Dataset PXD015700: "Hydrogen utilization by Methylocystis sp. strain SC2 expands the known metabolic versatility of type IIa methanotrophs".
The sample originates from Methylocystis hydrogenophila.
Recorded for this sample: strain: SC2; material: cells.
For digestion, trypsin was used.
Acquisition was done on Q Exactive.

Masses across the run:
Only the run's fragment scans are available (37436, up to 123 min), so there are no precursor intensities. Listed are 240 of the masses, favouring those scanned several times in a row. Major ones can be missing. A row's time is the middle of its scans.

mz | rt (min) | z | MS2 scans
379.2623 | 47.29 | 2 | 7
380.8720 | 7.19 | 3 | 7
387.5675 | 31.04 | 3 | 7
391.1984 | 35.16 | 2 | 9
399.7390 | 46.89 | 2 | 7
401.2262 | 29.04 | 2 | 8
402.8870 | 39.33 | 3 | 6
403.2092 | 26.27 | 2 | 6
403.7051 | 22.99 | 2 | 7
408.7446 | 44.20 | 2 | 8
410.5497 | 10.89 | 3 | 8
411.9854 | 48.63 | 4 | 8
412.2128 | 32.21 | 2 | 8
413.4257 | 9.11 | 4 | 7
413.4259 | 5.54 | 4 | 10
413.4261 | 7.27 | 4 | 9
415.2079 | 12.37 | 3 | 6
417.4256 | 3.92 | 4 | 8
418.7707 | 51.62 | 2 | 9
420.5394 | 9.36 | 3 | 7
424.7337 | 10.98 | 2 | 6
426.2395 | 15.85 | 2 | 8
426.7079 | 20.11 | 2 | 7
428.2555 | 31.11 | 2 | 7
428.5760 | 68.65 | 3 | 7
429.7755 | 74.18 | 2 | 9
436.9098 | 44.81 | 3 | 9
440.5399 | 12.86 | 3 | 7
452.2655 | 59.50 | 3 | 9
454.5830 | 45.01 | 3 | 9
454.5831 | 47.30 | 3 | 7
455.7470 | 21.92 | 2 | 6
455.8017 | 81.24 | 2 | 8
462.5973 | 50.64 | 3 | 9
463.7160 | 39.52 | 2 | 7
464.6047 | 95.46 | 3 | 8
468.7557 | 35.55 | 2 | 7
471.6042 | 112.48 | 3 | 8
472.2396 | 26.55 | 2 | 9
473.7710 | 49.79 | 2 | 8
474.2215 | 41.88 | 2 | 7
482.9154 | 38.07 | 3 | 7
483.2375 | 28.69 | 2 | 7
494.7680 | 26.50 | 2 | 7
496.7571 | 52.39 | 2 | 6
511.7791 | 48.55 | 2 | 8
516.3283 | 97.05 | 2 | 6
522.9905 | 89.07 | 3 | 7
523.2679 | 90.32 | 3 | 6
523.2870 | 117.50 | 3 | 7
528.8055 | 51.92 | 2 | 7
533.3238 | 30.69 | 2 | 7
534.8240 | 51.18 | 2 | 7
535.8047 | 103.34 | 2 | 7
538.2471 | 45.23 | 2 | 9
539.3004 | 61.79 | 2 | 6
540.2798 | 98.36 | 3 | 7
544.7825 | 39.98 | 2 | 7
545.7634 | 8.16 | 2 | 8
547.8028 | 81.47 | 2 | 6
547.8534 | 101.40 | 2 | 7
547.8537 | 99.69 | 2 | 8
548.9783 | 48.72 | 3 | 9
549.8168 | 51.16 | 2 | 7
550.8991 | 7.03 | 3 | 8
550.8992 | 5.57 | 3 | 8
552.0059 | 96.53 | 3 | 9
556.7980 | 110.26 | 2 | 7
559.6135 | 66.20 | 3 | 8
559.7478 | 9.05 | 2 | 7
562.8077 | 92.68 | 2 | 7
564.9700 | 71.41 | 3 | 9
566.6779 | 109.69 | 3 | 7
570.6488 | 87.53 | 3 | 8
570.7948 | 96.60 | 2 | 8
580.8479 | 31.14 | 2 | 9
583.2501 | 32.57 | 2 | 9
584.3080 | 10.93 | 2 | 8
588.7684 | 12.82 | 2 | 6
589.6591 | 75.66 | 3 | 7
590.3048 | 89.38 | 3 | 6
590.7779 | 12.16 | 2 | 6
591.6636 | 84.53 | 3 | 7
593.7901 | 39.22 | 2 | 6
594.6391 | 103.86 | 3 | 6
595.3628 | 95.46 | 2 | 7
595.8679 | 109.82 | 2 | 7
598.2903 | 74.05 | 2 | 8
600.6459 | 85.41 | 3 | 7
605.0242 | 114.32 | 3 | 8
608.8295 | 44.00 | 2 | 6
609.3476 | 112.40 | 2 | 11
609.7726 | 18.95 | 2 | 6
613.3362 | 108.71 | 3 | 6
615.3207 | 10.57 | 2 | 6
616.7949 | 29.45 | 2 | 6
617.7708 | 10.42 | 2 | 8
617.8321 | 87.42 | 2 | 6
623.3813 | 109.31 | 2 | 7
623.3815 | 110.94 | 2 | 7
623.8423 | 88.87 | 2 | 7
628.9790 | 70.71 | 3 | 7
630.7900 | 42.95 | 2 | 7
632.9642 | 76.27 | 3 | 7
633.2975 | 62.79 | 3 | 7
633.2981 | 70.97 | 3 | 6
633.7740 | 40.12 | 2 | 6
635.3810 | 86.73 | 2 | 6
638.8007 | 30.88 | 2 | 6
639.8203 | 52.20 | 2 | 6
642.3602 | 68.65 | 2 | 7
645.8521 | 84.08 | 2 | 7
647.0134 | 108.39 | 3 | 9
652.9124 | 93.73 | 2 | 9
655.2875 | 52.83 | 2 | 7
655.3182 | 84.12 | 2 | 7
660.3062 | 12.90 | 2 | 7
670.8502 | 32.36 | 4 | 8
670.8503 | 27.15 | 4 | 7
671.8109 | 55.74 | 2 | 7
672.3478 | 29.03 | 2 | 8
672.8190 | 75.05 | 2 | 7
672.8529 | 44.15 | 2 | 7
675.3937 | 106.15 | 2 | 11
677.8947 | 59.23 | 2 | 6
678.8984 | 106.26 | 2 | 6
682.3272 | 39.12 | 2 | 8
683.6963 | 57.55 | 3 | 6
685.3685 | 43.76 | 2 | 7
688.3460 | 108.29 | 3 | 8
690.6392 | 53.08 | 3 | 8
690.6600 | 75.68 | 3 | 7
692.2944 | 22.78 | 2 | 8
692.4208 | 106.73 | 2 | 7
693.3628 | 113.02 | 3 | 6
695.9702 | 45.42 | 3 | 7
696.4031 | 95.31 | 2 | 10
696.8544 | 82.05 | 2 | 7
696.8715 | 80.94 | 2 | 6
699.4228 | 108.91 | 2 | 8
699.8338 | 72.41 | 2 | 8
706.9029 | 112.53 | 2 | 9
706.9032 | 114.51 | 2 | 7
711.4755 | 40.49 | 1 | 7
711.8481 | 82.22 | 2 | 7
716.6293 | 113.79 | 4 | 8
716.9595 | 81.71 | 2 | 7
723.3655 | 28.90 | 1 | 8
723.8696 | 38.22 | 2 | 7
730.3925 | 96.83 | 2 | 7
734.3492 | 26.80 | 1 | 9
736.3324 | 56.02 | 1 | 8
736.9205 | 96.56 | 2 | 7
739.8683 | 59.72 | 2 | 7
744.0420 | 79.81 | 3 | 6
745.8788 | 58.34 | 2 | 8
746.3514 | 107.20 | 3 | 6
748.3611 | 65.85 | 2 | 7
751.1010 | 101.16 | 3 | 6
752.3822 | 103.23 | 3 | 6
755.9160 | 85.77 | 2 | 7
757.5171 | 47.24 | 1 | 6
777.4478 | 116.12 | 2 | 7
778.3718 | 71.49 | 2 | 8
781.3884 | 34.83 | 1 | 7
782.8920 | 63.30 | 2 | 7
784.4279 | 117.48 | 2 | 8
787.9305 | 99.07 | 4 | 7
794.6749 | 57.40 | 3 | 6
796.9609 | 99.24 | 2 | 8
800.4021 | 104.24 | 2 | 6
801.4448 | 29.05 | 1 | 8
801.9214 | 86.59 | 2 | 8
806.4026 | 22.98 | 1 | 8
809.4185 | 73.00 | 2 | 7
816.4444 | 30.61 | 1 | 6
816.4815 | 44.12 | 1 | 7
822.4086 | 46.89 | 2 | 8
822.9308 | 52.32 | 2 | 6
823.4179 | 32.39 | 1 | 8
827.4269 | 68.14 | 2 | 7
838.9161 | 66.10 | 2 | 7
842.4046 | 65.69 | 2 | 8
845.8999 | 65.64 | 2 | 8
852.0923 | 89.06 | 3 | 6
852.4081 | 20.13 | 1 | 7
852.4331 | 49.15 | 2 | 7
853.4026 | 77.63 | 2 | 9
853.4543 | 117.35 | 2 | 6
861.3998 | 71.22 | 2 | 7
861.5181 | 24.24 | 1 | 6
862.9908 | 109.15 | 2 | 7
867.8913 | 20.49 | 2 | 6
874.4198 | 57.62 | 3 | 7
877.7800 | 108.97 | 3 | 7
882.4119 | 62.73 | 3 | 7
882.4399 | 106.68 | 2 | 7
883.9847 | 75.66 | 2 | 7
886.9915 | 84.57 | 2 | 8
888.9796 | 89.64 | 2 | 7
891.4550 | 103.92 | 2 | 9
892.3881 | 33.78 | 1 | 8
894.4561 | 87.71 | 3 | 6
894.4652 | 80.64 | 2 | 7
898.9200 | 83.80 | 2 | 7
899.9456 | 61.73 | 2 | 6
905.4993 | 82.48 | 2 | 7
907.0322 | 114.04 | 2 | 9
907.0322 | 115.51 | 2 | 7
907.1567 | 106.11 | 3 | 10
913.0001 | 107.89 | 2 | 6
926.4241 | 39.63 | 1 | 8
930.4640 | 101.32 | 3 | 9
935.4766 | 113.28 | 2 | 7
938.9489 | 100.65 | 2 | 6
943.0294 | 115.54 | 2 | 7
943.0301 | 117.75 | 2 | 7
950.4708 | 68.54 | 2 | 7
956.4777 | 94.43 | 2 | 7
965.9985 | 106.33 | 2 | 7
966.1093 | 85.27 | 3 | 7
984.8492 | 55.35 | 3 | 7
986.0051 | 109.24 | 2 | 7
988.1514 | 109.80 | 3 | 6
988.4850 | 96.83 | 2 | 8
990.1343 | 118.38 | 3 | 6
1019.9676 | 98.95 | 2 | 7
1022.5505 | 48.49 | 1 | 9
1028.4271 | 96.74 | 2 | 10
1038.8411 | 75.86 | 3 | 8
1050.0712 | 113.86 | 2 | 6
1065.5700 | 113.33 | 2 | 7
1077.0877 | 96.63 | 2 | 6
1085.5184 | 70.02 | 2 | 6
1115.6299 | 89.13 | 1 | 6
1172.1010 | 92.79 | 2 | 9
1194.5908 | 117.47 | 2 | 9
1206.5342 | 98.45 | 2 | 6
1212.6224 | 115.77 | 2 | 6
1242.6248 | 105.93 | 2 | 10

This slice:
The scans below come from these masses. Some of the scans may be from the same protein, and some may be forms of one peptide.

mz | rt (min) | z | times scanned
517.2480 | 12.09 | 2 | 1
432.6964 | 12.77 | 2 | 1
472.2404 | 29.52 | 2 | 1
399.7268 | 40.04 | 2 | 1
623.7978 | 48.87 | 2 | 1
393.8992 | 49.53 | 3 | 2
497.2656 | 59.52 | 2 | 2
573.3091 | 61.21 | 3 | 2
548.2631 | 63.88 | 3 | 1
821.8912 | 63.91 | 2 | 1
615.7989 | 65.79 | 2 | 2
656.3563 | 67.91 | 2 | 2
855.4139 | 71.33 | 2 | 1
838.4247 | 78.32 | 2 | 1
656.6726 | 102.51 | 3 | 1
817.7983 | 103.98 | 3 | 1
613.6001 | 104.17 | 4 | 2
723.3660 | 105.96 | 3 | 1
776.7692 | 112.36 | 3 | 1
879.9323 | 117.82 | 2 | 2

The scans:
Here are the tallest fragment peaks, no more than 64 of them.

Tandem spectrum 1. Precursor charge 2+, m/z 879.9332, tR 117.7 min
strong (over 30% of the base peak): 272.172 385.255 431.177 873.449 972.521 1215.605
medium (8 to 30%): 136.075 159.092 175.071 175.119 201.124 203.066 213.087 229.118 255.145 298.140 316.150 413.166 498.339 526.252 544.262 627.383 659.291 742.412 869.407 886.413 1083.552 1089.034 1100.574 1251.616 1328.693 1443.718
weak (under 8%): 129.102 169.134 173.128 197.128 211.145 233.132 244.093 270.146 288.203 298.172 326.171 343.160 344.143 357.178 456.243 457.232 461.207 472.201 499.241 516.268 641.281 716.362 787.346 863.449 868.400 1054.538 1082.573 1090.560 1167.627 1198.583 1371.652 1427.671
Assignments: y1 +R 175.12; y2 +P 272.17; y3 +I 385.26; y4 +I 498.34; y5 +E 627.38; y6 +D 742.41; y7 +M 873.45; y8 +V 972.52; y9 +Q 1100.57; y10 +D 1215.61; y11 +L 1328.69; y12 +D 1443.72; b2 +DS 203.07; b3 +L 316.15; b4 +D 431.18; b5 +L 544.26; b6 +D 659.29; b7 +Q 787.35; b8 +V 886.41; y2-17 255.15; y9-18 1082.57; y9-17 1083.55; y10-17 1198.58; b3-18 298.14; b4-18 413.17; b5-18 526.25; b6-18 641.28; b8-18 868.40; a2 175.07; a5 516.27; int(SL-28) 173.13; int(SL) 201.12; int(IP) 211.15; int(LD) 229.12; int(DQ) 244.09; int(DQV) 343.16; int(DLD) 344.14; int(LDQ) 357.18; int(LDQV) 456.24; int(LDLD) 457.23; int(DLDQ) 472.20
Candidates, best first: {"DSLDLDQVMDEIIPR": "99%"}
From: ABC transporter permease (F7D13_12925, A0ABX6EKK2, Methylocystis rosea)

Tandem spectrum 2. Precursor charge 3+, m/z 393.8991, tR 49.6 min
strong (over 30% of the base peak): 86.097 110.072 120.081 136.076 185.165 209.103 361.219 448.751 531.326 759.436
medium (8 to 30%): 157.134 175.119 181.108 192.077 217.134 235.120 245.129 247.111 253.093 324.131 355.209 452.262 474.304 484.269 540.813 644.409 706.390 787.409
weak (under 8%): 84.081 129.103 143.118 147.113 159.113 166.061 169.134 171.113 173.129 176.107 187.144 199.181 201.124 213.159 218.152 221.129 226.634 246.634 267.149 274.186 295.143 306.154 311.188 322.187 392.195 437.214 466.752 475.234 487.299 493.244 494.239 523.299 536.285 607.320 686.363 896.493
Assignments: y1 +R 175.12; y2 +V 274.19; y3 +S 361.22; y4 +I 474.30; y5 +G 531.33; y6 +L 644.41; y7 +D 759.44; y8 +H 896.49; y8^2+ 448.75; y9^2+ +A 484.27; y10^2+ +I 540.81; b2 +VI 213.16; b5 +AHD 536.29; b7 +LG 706.39; a2 185.17; int(LG-28) 143.12; int(LG) 171.11; int(IS-28) 173.13; int(AH-28) 181.11; int(IS) 201.12; int(AH) 209.10; int(HD) 253.09; int(IAH) 322.19; int(AHD) 324.13; int(IAHD) 437.21; Imm-L/I 86.10; Imm-H 110.07
Candidates, best first: {"VIAHDLGISVR": "99%"}
From: Response regulator transcription factor (F7D13_07285, A0ABX6EIQ1, Methylocystis rosea)

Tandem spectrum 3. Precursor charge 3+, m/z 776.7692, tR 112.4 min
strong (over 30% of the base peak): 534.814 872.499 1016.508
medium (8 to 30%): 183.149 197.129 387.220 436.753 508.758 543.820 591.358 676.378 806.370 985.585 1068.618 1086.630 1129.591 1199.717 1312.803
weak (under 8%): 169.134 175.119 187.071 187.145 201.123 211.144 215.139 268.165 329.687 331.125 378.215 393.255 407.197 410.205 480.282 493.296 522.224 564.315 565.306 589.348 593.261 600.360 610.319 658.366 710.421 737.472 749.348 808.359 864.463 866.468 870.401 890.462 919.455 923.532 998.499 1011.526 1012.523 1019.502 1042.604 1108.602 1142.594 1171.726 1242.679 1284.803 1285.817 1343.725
Assignments: y3 +MEK 407.20; y4 +D 522.22; y5 +A 593.26; y7 +GV 749.35; y8 +G 806.37; y9 +I 919.46; y10 +P 1016.51; y10^2+ 508.76; y11 +L 1129.59; y11^2+ 565.31; y12 +L 1242.68; y13 +T 1343.73; b5 589.35; b6 +S 676.38; b7^2+ +P 387.22; b8 +V 872.50; b8^2+ 436.75; b9 +I 985.59; b9^2+ 493.30; b10 +T 1086.63; b10^2+ 543.82; b11 +L 1199.72; b11^2+ 600.36; b12 +L 1312.80; y10-18 998.50; b6-18 658.37; b6-18^2+ 329.69; b7-18^2+ 378.22; b10-18 1068.62; b10-18^2+ 534.81; b11-18^2+ 591.36; a11 1171.73; a12 1284.80; int(PV-28) 169.13; int(LP-28) 183.15; int(AD) 187.07; int(IT-28) 187.15; int(PV) 197.13; int(LP) 211.14; int(IT) 215.14; int(PIG) 268.17; a12 isotope 1285.82
Candidates, best first: {"RYGIVSPVITLLPIGGVADMEK": "99%"}
From: Zinc metalloprotease (F7D13_15190, A0ABX6EMX6, Methylocystis rosea)

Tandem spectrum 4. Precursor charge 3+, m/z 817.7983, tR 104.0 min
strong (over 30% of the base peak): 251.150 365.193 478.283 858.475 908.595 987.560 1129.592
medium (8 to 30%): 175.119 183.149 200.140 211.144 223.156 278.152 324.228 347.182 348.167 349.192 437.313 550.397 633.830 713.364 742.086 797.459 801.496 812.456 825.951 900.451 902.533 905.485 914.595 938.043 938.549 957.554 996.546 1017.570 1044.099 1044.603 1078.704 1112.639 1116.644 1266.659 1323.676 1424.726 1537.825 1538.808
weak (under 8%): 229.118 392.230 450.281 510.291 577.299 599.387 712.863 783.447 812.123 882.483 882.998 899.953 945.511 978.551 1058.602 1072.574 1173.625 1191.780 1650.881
Assignments: y2 +MK 278.15; y3 +A 349.19; y5 +VE 577.30; y8 +PLA 858.48; y9 +V 957.55; y10 +D 1072.57; y11 +G 1129.59; y12 +H 1266.66; y12^2+ 633.83; y13 +G 1323.68; y14 +T 1424.73; y14^2+ 712.86; y15 +I 1537.83; y16 +I 1650.88; y16^2+ 825.95; y17^2+ +I 882.48; y19^2+ +PI 987.56; y20^2+ +L 1044.10; y21^2+ +H 1112.64; y21^3+ 742.09; b3 +NLH 365.19; b4 +L 478.28; b7 +PII 801.50; b8 +I 914.60; b15^2+ 797.46; b17^2+ +PL 902.53; b18^2+ +A 938.04; y19-18^2+ 978.55; b3-18 347.18; b3-17 348.17; a2 200.14; a4 450.28; precursor-17^3+ 812.12; int(LP-28) 183.15; int(LP) 211.14; int(LH-28) 223.16; int(VE) 229.12; int(LH) 251.15; int(LPI) 324.23; int(LPII) 437.31; int(PLAVE) 510.29; int(PIIII) 550.40; y14^2+ isotope 713.36; precursor-17^3+ isotope 812.46; b18^2+ isotope 938.55; y20^2+ isotope 1044.60
Candidates, best first: {"NLHLPIIIITGHGDVPLAVEAMK": "99%"}
From: Response regulator transcription factor (F7D13_07285, A0ABX6EIQ1, Methylocystis rosea)

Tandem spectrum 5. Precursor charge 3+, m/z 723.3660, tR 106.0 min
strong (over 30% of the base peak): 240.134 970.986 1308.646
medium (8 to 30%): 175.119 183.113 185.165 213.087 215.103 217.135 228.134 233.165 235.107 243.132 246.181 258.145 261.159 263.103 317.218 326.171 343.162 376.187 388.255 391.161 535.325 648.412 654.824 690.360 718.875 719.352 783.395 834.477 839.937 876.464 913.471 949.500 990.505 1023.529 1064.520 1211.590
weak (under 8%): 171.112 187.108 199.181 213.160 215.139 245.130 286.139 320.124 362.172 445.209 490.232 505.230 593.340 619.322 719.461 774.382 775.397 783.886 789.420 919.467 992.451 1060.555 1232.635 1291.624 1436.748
Assignments: y2 +VK 246.18; y3 +A 317.22; y4 +A 388.26; y5 +F 535.33; y6 +L 648.41; y8 +DA 834.48; y9 +D 949.50; y10 +D 1064.52; y11 +F 1211.59; y12 +P 1308.65; y12^2+ 654.82; y13 +K 1436.75; y13^2+ 718.88; y14^2+ +E 783.40; y15^2+ +L 839.94; y16^2+ +F 913.47; y17^2+ +D 970.99; b3 +GAV 228.13; b4 +D 343.16; b5 +F 490.23; y12-17 1291.62; y14-18^2+ 774.38; int(AV) 171.11; int(VD-28) 187.11; int(VD) 215.10; int(LE-28) 215.14; int(PF-28) 217.14; int(FL-28) 233.17; int(DF-28) 235.11; int(EK-18) 240.13; int(LE) 243.13; int(PF) 245.13; int(EK) 258.15; int(FL) 261.16; int(DF) 263.10; int(AVD) 286.14; int(VDF) 362.17; int(DFL) 376.19; int(DFLE) 505.23
Candidates, best first: {"GAVDFLEKPFDDDALFAAVK": "99%"}
From: Response regulator transcription factor (F7D13_07285, A0ABX6EIQ1, Methylocystis rosea)

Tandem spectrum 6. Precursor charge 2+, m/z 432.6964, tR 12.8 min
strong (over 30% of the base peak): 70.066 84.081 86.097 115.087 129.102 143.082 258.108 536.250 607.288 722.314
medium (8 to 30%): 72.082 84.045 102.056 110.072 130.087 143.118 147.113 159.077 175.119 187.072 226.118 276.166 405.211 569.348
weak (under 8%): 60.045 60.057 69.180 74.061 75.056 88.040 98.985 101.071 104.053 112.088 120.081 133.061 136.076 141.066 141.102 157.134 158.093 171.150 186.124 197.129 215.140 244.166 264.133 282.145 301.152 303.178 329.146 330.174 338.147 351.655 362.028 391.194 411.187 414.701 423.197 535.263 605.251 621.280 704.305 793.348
Assignments: y1 +R 175.12; y2 +T 276.17; y3 +E 405.21; y4 +M 536.25; y5 +A 607.29; y6 +D 722.31; y7 +A 793.35; b2 +AA 143.08; b3 +D 258.11; b4 +A 329.15; y1-17 158.09; y6-18 704.31; a2 115.09; a4 301.15; int(AD-28) 159.08; int(AD) 187.07; Imm-T 74.06; Imm-E-18 84.05; Imm-D 88.04; Imm-E 102.06; Imm-M 104.05; Imm-R-17 112.09
Candidates, best first: {"AADAMETR": "99%"}
From: Zinc metalloprotease (F7D13_15190, A0ABX6EMX6, Methylocystis rosea)

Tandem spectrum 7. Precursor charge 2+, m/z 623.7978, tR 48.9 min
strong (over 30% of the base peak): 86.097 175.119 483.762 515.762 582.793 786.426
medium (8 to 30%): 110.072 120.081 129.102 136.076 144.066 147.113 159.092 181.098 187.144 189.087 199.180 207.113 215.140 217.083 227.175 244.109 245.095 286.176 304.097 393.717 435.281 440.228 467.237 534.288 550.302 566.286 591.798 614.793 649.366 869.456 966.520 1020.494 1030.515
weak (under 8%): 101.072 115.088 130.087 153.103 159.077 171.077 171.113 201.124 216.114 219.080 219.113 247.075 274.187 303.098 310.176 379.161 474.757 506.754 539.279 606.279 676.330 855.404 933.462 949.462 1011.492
Assignments: y1 +R 175.12; y4 +DFL 550.30; y5 +V 649.37; y6 +H 786.43; y6^2+ 393.72; y7 +M[Oxidation] 933.46; y7^2+ 467.24; y8 +P 1030.52; y8^2+ 515.76; y9^2+ +T 566.29; b2 +DT 217.08; y8-64 966.52; y8-64^2+ 483.76; y8-18^2+ 506.75; y9-64^2+ 534.29; a2 189.09; precursor-64^2+ 591.80; precursor-18^2+ 614.79; int(PM[Oxidation]) 245.10; Imm-L/I 86.10; Imm-H 110.07; Imm-F 120.08
Candidates, best first: {"DTPM[Oxidation]HVDFLR": "99%"}
From: Large ribosomal subunit protein bL25 (rplY, A0A3G8M7Y1, Methylocystis rosea)

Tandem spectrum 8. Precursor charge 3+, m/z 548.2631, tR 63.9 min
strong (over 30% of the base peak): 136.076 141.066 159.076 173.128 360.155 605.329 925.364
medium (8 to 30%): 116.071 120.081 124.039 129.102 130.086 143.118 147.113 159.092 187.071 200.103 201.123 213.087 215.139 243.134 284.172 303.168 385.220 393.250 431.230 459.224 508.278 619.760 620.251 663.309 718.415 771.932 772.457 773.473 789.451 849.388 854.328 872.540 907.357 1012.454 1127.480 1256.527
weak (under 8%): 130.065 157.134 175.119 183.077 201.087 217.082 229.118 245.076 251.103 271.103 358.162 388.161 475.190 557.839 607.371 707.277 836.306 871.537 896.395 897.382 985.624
Assignments: y1 +K 147.11; y3 +FV 393.25; y4 +D 508.28; y5 +P 605.33; y5^2+ 303.17; y6 +L 718.42; y7 +A 789.45; b2 +YS 251.10; b3 +H 388.16; b4 +S 475.19; b7 +YSE 854.33; b8 +A 925.36; y1-18 129.10; y1-17 130.09; b5-18 620.25; b6-18 707.28; b8-18 907.36; int(PDF) 360.16; int(PDFV) 459.22; Imm-F 120.08; Imm-Y 136.08
Candidates, best first: {"YSHSYSEALPDFVK": "99%"}
From: Acetolactate synthase (F7D13_08430, A0ABX6ELI8, Methylocystis rosea)
Likely co-fragmented peptide: GESLEDYWDYTHK (3+), giving b2 187.07; y2 284.17; y3 385.22; y5 663.31; y6 849.39; y7 1012.45; y8 1127.48; y9 1256.53

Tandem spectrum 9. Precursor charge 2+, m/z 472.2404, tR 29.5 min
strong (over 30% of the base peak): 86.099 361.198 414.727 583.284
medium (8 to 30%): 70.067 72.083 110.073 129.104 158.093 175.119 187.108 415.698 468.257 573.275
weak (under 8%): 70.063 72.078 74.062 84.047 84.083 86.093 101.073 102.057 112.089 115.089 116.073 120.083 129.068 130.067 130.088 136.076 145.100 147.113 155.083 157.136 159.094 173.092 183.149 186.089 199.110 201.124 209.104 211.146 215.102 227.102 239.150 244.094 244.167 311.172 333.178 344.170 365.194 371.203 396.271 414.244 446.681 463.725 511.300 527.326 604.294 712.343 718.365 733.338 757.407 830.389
Assignments: y1 +R 175.12; y2 +W 361.20; y4 +PD 573.28; y5^2+ +R 365.19; y6^2+ +V 414.73; b2 +DV 215.10; b3 +R 371.20; b4 +P 468.26; b5 +D 583.28; y1-17 158.09; y2-17 344.17; a2 187.11; precursor-17^2+ 463.73; Imm-W 159.09
Candidates, best first: {"DVRPDWR": "98%"}
From: Zinc metalloprotease (F7D13_15190, A0ABX6EMX6, Methylocystis rosea)

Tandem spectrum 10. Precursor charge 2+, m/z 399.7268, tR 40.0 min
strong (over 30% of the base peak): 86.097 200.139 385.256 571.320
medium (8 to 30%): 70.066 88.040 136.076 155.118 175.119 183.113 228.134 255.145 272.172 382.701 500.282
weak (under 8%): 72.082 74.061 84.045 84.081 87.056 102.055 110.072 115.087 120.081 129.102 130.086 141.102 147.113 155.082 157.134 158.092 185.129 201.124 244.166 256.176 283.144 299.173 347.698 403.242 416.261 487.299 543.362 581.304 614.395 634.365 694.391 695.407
Assignments: y1 +R 175.12; y2 +P 272.17; y3 +L 385.26; y4 +D 500.28; y5 +A 571.32; b2 +NI 228.13; b3 +A 299.17; y1-17 158.09; y2-17 255.15; a1 87.06; a2 200.14; int(IA-28) 157.13; int(IA) 185.13; Imm-P 70.07; Imm-L/I 86.10; Imm-D 88.04
Candidates, best first: {"NIADLPR": "99%"}
From: Acetolactate synthase (F7D13_08430, A0ABX6ELI8, Methylocystis rosea)

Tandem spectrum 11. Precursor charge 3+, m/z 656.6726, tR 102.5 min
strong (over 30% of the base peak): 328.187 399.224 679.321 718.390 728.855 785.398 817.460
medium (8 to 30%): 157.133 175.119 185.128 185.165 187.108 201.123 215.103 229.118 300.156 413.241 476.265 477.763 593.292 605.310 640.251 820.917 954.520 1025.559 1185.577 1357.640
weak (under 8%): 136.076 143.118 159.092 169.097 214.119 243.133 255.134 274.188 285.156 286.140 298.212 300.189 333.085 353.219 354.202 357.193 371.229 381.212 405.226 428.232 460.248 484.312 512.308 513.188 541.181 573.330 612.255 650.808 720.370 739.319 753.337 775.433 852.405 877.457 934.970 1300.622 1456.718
Assignments: y1 +R 175.12; y2 +V 274.19; y3 +M 405.23; y4 +A 476.27; y5 +E 605.31; y6 +L 718.39; y7 +V 817.46; y8 +H 954.52; y8^2+ 477.76; y9 +A 1025.56; y10 +C[Carbamidomethyl] 1185.58; y10^2+ 593.29; y11 +D 1300.62; y11^2+ 650.81; y12 +G 1357.64; y12^2+ 679.32; y13^2+ +V 728.86; y14^2+ +I 785.40; y15^2+ +A 820.92; y16^2+ +L 877.46; y17^2+ +D 934.97; b2 +VD 215.10; b3 +L 328.19; b4 +A 399.22; b5 +I 512.31; b4-18 381.21; a2 187.11; a3 300.19; a4 371.23; a5 484.31; int(LA-28) 157.13; int(LA) 185.13; int(DL-28) 201.12; int(DL) 229.12; int(LE) 243.13; int(LAI) 298.21; int(DLA) 300.16; int(GDC[Carbamidomethyl]) 333.09; int(DLAI) 413.24
Candidates, best first: {"VDLAIVGDC[Carbamidomethyl]AHVLEAMVR": "99%"}
From: Acetolactate synthase (F7D13_08430, A0ABX6ELI8, Methylocystis rosea)

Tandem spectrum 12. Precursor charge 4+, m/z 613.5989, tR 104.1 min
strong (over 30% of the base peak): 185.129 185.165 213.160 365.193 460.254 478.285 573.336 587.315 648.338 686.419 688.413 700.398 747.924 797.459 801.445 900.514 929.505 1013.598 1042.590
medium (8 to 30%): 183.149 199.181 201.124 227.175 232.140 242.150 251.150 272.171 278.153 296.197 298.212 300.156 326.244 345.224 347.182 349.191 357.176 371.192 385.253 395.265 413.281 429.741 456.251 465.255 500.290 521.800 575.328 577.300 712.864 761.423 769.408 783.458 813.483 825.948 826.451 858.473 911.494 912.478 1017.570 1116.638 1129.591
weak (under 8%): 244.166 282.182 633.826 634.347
The same neutral mass as scan 4, at another charge and at about the same time. Shared peaks include scan 4's y2, y3, y5, y8, y11, y12^2+, y14^2+ and y16^2+.
Assignments: y2 +MK 278.15; y3 +A 349.19; y5 +VE 577.30; y6 +A 648.34; y7 +L 761.42; y8 +P 858.47; y8^2+ 429.74; y11 +GDV 1129.59; y12^2+ +H 633.83; y14^2+ +TG 712.86; y15^2+ +I 769.41; y16^2+ +I 825.95; b3 +NLH 365.19; b5 +LP 575.33; b6 +I 688.41; b14^2+ 747.92; b15^2+ +V 797.46; b3-18 347.18; int(PLA) 282.18; int(AVE) 300.16; int(AVEA) 371.19; y16^2+ isotope 826.45
Candidates, best first: {"NLHLPIIIITGHGDVPLAVEAMK": "99%"}
From: Response regulator transcription factor (F7D13_07285, A0ABX6EIQ1, Methylocystis rosea)

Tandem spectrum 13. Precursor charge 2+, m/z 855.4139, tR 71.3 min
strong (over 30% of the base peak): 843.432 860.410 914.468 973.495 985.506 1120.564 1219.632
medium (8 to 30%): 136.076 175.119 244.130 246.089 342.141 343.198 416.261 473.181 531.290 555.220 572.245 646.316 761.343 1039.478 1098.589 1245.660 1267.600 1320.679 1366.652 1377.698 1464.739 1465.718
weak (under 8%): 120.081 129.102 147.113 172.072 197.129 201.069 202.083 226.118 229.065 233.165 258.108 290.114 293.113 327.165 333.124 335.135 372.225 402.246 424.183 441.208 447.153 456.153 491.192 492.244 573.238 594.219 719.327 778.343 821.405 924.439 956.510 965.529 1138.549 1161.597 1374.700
Assignments: no ion series assigned
Candidates, best first: none found

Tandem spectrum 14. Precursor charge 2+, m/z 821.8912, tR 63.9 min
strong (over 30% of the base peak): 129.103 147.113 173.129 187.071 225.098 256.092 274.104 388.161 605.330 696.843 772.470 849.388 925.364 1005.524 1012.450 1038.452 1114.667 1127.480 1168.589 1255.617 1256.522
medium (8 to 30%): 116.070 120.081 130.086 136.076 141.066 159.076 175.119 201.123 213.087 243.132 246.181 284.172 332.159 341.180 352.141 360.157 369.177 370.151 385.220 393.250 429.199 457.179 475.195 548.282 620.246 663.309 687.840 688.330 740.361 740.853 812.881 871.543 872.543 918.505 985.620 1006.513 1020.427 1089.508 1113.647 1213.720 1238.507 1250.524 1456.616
Same neutral mass as scan 8, at another charge and at about the same time. The peaks in common include scan 8's b3, b4, b8, y1, y3 and y5.
Assignments: y1 +K 147.11; y2 +V 246.18; y3 +F 393.25; y5 +PD 605.33; y9 1005.52; y10 +Y 1168.59; y11 +S 1255.62; y12^2+ +H 696.84; y13^2+ +S 740.36; b3 +YSH 388.16; b4 +S 475.20; b8 925.36; b9 +L 1038.45; b11 +PD 1250.52; y1-18 129.10; y1-17 130.09; y12-18^2+ 687.84; y12-17^2+ 688.33; b3-18 370.15; b4-18 457.18; b5-18 620.25; precursor-18^2+ 812.88; int(PD) 213.09; int(SH) 225.10; int(PDF) 360.16; Imm-F 120.08; Imm-Y 136.08
Candidates, best first: {"YSHSYSEALPDFVK": "99%"}
From: Acetolactate synthase (F7D13_08430, A0ABX6ELI8, Methylocystis rosea)

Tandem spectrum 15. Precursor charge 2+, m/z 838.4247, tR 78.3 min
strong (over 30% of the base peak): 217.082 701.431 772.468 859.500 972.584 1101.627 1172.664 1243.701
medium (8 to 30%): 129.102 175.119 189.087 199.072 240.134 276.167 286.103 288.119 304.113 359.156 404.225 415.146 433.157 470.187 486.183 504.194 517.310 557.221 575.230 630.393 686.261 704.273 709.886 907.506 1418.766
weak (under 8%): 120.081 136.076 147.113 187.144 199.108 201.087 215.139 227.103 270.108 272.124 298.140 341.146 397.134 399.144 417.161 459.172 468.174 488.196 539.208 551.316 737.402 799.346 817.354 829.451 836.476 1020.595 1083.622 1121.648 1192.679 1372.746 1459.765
Assignments: y1 +R 175.12; y2 +T 276.17; y3 +Q 404.23; y4 +I 517.31; y5 +L 630.39; y6 +A 701.43; y7 +A 772.47; y8 +S 859.50; y9 +L 972.58; y10 +E 1101.63; y10^2+ 551.32; y11 +A 1172.66; y12 +A 1243.70; y13 +E 1372.75; y14 +S 1459.77; b2 +SE 217.08; b3 +S 304.11; b4 +E 433.16; b5 +A 504.19; b6 +A 575.23; b7 +E 704.27; b8 +L 817.35; y10-18 1083.62; b2-18 199.07; b3-18 286.10; b4-18 415.15; b5-18 486.18; b6-18 557.22; b7-18 686.26; b8-18 799.35; a2 189.09; int(EA) 201.09; int(SEA-18) 270.11; int(EAA) 272.12; int(SEA) 288.12; int(SEAA) 359.16; int(ESEA) 417.16
Candidates, best first: {"SESEAAELSAALIQTR": "99%"}
From: ABC transporter permease (F7D13_12925, A0ABX6EKK2, Methylocystis rosea)

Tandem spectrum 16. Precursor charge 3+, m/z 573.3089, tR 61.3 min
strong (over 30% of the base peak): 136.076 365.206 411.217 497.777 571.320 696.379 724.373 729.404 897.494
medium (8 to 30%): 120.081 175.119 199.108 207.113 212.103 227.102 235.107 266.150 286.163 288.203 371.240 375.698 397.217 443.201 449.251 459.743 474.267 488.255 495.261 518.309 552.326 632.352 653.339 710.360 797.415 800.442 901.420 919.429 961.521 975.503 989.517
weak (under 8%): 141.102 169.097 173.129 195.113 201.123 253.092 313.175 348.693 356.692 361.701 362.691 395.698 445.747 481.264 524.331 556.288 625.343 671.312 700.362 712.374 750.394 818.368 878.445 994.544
Assignments: y1 +R 175.12; y3 +PV 371.24; y4 +F 518.31; y5 +N 632.35; y6 +P 729.40; y6^2+ 365.21; y7 +A 800.44; y8 +P 897.49; y8^2+ 449.25; y9 +P 994.54; y9^2+ 497.78; b4 443.20; b6 +PL 653.34; b7 +A 724.37; b7^2+ 362.69; b8^2+ +P 411.22; b9^2+ +P 459.74; b10 +A 989.52; b10^2+ 495.26; y6-17 712.37; y6-17^2+ 356.69; a6 625.34; a7 696.38; a10 961.52; int(AP-28) 141.10; int(AP) 169.10; int(PP) 195.11; int(PN) 212.10; int(APP) 266.15; Imm-F 120.08
Candidates, best first: {"GDNRPLAPPAPNFPVR": "99%"}
From: ABC transporter permease (F7D13_12925, A0ABX6EKK2, Methylocystis rosea)

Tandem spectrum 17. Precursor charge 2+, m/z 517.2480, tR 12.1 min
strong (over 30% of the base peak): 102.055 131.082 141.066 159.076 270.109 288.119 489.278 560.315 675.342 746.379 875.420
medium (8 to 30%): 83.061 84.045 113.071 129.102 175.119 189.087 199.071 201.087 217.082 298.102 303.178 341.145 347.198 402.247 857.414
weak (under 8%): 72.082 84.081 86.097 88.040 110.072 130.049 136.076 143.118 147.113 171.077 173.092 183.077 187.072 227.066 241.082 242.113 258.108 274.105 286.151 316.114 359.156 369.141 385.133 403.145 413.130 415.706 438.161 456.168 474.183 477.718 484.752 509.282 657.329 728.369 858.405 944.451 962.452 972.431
Assignments: y1 +R 175.12; y2 +Q 303.18; y3 +V 402.25; y4 +S 489.28; y5 +A 560.32; y6 +D 675.34; y7 +A 746.38; y8 +E 875.42; y9 +S 962.45; b2 +AS 159.08; b3 +E 288.12; b4 +A 359.16; b5 +D 474.18; y2-17 286.15; y6-18 657.33; y7-18 728.37; y8-18 857.41; y9-18 944.45; b2-18 141.07; b3-18 270.11; b4-18 341.15; b5-18 456.17; a2 131.08; int(EA-28) 173.09; int(EA-18) 183.08; int(AD) 187.07; int(SE-28) 189.09; int(SE-18) 199.07; int(EA) 201.09; int(SE) 217.08; int(ADA) 258.11; int(DAS) 274.11; int(EAD-18) 298.10; int(EAD) 316.11; int(SEAD) 403.15; Imm-V 72.08; Imm-E-18 84.05; Imm-D 88.04; Imm-E 102.06
Candidates, best first: {"ASEADASVQR": "99%"}
From: ABC transporter permease (F7D13_12925, A0ABX6EKK2, Methylocystis rosea)

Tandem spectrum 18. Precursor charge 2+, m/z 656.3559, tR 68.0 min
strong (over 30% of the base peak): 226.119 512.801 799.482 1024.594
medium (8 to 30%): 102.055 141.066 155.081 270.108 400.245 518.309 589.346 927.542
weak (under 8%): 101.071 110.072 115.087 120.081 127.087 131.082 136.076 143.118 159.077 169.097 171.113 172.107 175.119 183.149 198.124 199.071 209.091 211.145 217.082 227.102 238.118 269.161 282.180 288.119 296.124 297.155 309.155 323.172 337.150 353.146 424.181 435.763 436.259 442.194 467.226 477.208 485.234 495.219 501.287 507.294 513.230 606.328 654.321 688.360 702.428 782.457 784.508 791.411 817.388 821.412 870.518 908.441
Assignments: no ion series assigned
Candidates, best first: unassigned

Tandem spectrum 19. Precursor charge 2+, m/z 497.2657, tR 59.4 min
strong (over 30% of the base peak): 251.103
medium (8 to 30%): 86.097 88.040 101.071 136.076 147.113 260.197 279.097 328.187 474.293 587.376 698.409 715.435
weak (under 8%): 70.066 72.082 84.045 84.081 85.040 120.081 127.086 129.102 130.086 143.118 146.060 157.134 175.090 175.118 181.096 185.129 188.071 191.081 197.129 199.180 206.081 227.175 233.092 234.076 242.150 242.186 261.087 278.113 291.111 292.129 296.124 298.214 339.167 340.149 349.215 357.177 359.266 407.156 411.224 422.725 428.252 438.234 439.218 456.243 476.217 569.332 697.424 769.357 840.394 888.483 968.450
Assignments: y1 +K 147.11; y2 +I 260.20; y3 +V 359.27; y4 +D 474.29; y5 +L 587.38; y6 +Q 715.44; b2 +DY 279.10; b3 +Q 407.16; y1-18 129.10; y1-17 130.09; y2-18 242.19; y6-18 697.42; y6-17 698.41; y6-18^2+ 349.22; b2-18 261.09; a1 88.04; a2 251.10; int(QL) 242.15; int(YQ) 292.13; int(LDV) 328.19; int(QLD) 357.18; int(QLDV) 456.24; Imm-V 72.08; Imm-Q-17 84.05; Imm-K-17 84.08; Imm-L/I 86.10; Imm-Q 101.07; Imm-Y 136.08
Candidates, best first: {"DYQLDVIK": "99%"}
From: Large ribosomal subunit protein bL25 (rplY, A0A3G8M7Y1, Methylocystis rosea)

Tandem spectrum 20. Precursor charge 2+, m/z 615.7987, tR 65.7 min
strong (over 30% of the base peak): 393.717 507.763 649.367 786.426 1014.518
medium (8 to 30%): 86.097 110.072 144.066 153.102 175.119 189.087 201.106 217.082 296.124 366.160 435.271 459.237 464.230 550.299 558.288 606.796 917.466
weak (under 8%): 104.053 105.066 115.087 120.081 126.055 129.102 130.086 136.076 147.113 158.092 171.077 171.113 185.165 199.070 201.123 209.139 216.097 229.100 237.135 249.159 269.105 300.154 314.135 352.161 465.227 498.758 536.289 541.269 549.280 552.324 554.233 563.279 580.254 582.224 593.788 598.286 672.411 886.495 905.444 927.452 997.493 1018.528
Relative to scan 7, the neutral mass is about 16.00 Da lighter. Recurring here: that scan's b2, y1, y4, y5, y6 and y6^2+. Shifted by that mass, divided by the ion's charge: scan 7's y7 to 917.47, y7^2+ to 459.24, y8 to 1014.52, y8^2+ to 507.76, y9^2+ to 558.29.
Assignments: y1 +R 175.12; y3 +FL 435.27; y4 +D 550.30; y5 +V 649.37; y6 +H 786.43; y6^2+ 393.72; y7 +M 917.47; y7^2+ 459.24; y8 +P 1014.52; y8^2+ 507.76; y9^2+ +T 558.29; b2 +DT 217.08; b3 +P 314.14; y1-17 158.09; y8-17 997.49; y8-18^2+ 498.76; y9-18^2+ 549.28; b2-18 199.07; b3-18 296.12; a2 189.09; precursor-18^2+ 606.80; int(PM-28) 201.11; int(HV-28) 209.14; int(PM) 229.10; int(HV) 237.14; int(MH) 269.11; int(HVD) 352.16; int(PMH) 366.16; int(PMHV) 465.23; int(PMHVD) 580.25; Imm-L/I 86.10; Imm-M 104.05; Imm-H 110.07; Imm-F 120.08
Candidates, best first: {"DTPMHVDFLR": "99%"}
From: Large ribosomal subunit protein bL25 (rplY, A0A3G8M7Y1, Methylocystis rosea)

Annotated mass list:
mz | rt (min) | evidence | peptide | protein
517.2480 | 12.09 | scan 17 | ASEADASVQR | ABC transporter permease (A0ABX6EKK2)
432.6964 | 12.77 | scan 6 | AADAMETR | Zinc metalloprotease (A0ABX6EMX6)
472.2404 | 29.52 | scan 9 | DVRPDWR | Zinc metalloprotease (A0ABX6EMX6)
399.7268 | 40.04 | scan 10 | NIADLPR | Acetolactate synthase (A0ABX6ELI8)
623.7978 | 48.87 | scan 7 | DTPM[Oxidation]HVDFLR | rplY
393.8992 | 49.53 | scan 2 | VIAHDLGISVR | Response regulator transcription factor (A0ABX6EIQ1)
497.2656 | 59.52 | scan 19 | DYQLDVIK | rplY
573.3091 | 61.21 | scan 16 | GDNRPLAPPAPNFPVR | ABC transporter permease (A0ABX6EKK2)
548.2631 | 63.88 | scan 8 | YSHSYSEALPDFVK | Acetolactate synthase (A0ABX6ELI8)
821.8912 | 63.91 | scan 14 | YSHSYSEALPDFVK | Acetolactate synthase (A0ABX6ELI8)
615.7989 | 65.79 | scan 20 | DTPMHVDFLR | rplY
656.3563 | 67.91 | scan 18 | unlabelled | -
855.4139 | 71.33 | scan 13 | unlabelled | -
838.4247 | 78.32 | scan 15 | SESEAAELSAALIQTR | ABC transporter permease (A0ABX6EKK2)
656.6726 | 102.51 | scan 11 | VDLAIVGDC[Carbamidomethyl]AHVLEAMVR | Acetolactate synthase (A0ABX6ELI8)
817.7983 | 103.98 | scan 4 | NLHLPIIIITGHGDVPLAVEAMK | Response regulator transcription factor (A0ABX6EIQ1)
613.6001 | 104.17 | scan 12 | NLHLPIIIITGHGDVPLAVEAMK | Response regulator transcription factor (A0ABX6EIQ1)
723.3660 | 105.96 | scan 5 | GAVDFLEKPFDDDALFAAVK | Response regulator transcription factor (A0ABX6EIQ1)
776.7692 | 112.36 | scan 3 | RYGIVSPVITLLPIGGVADMEK | Zinc metalloprotease (A0ABX6EMX6)
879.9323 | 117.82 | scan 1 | DSLDLDQVMDEIIPR | ABC transporter permease (A0ABX6EKK2)

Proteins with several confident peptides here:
- Scans 1, 15, 16 and 17: 4 peptides of ABC transporter permease (F7D13_12925, A0ABX6EKK2, Methylocystis rosea). These scans cover residues 2-32, 97-112 and 143-152 of its 173 residues.
- Scans 2, 4, 5 and 12: 3 peptides of Response regulator transcription factor (F7D13_07285, A0ABX6EIQ1, Methylocystis rosea). These scans cover residues 73-95, 97-116 and 161-171 of its 206 residues.
- Scans 3, 6 and 9: 3 peptides of Zinc metalloprotease (F7D13_15190, A0ABX6EMX6, Methylocystis rosea). These scans cover residues 68-89, 233-240 and 352-358 of its 370 residues.
- Scans 7, 19 and 20: 2 peptides of Large ribosomal subunit protein bL25 (rplY, A0A3G8M7Y1, Methylocystis rosea). These scans cover residues 79-96 of its 213 residues.
- Scans 8, 10, 11 and 14: 3 peptides of Acetolactate synthase (F7D13_08430, A0ABX6ELI8, Methylocystis rosea). These scans cover residues 137-143, 319-336 and 497-510 of its 592 residues.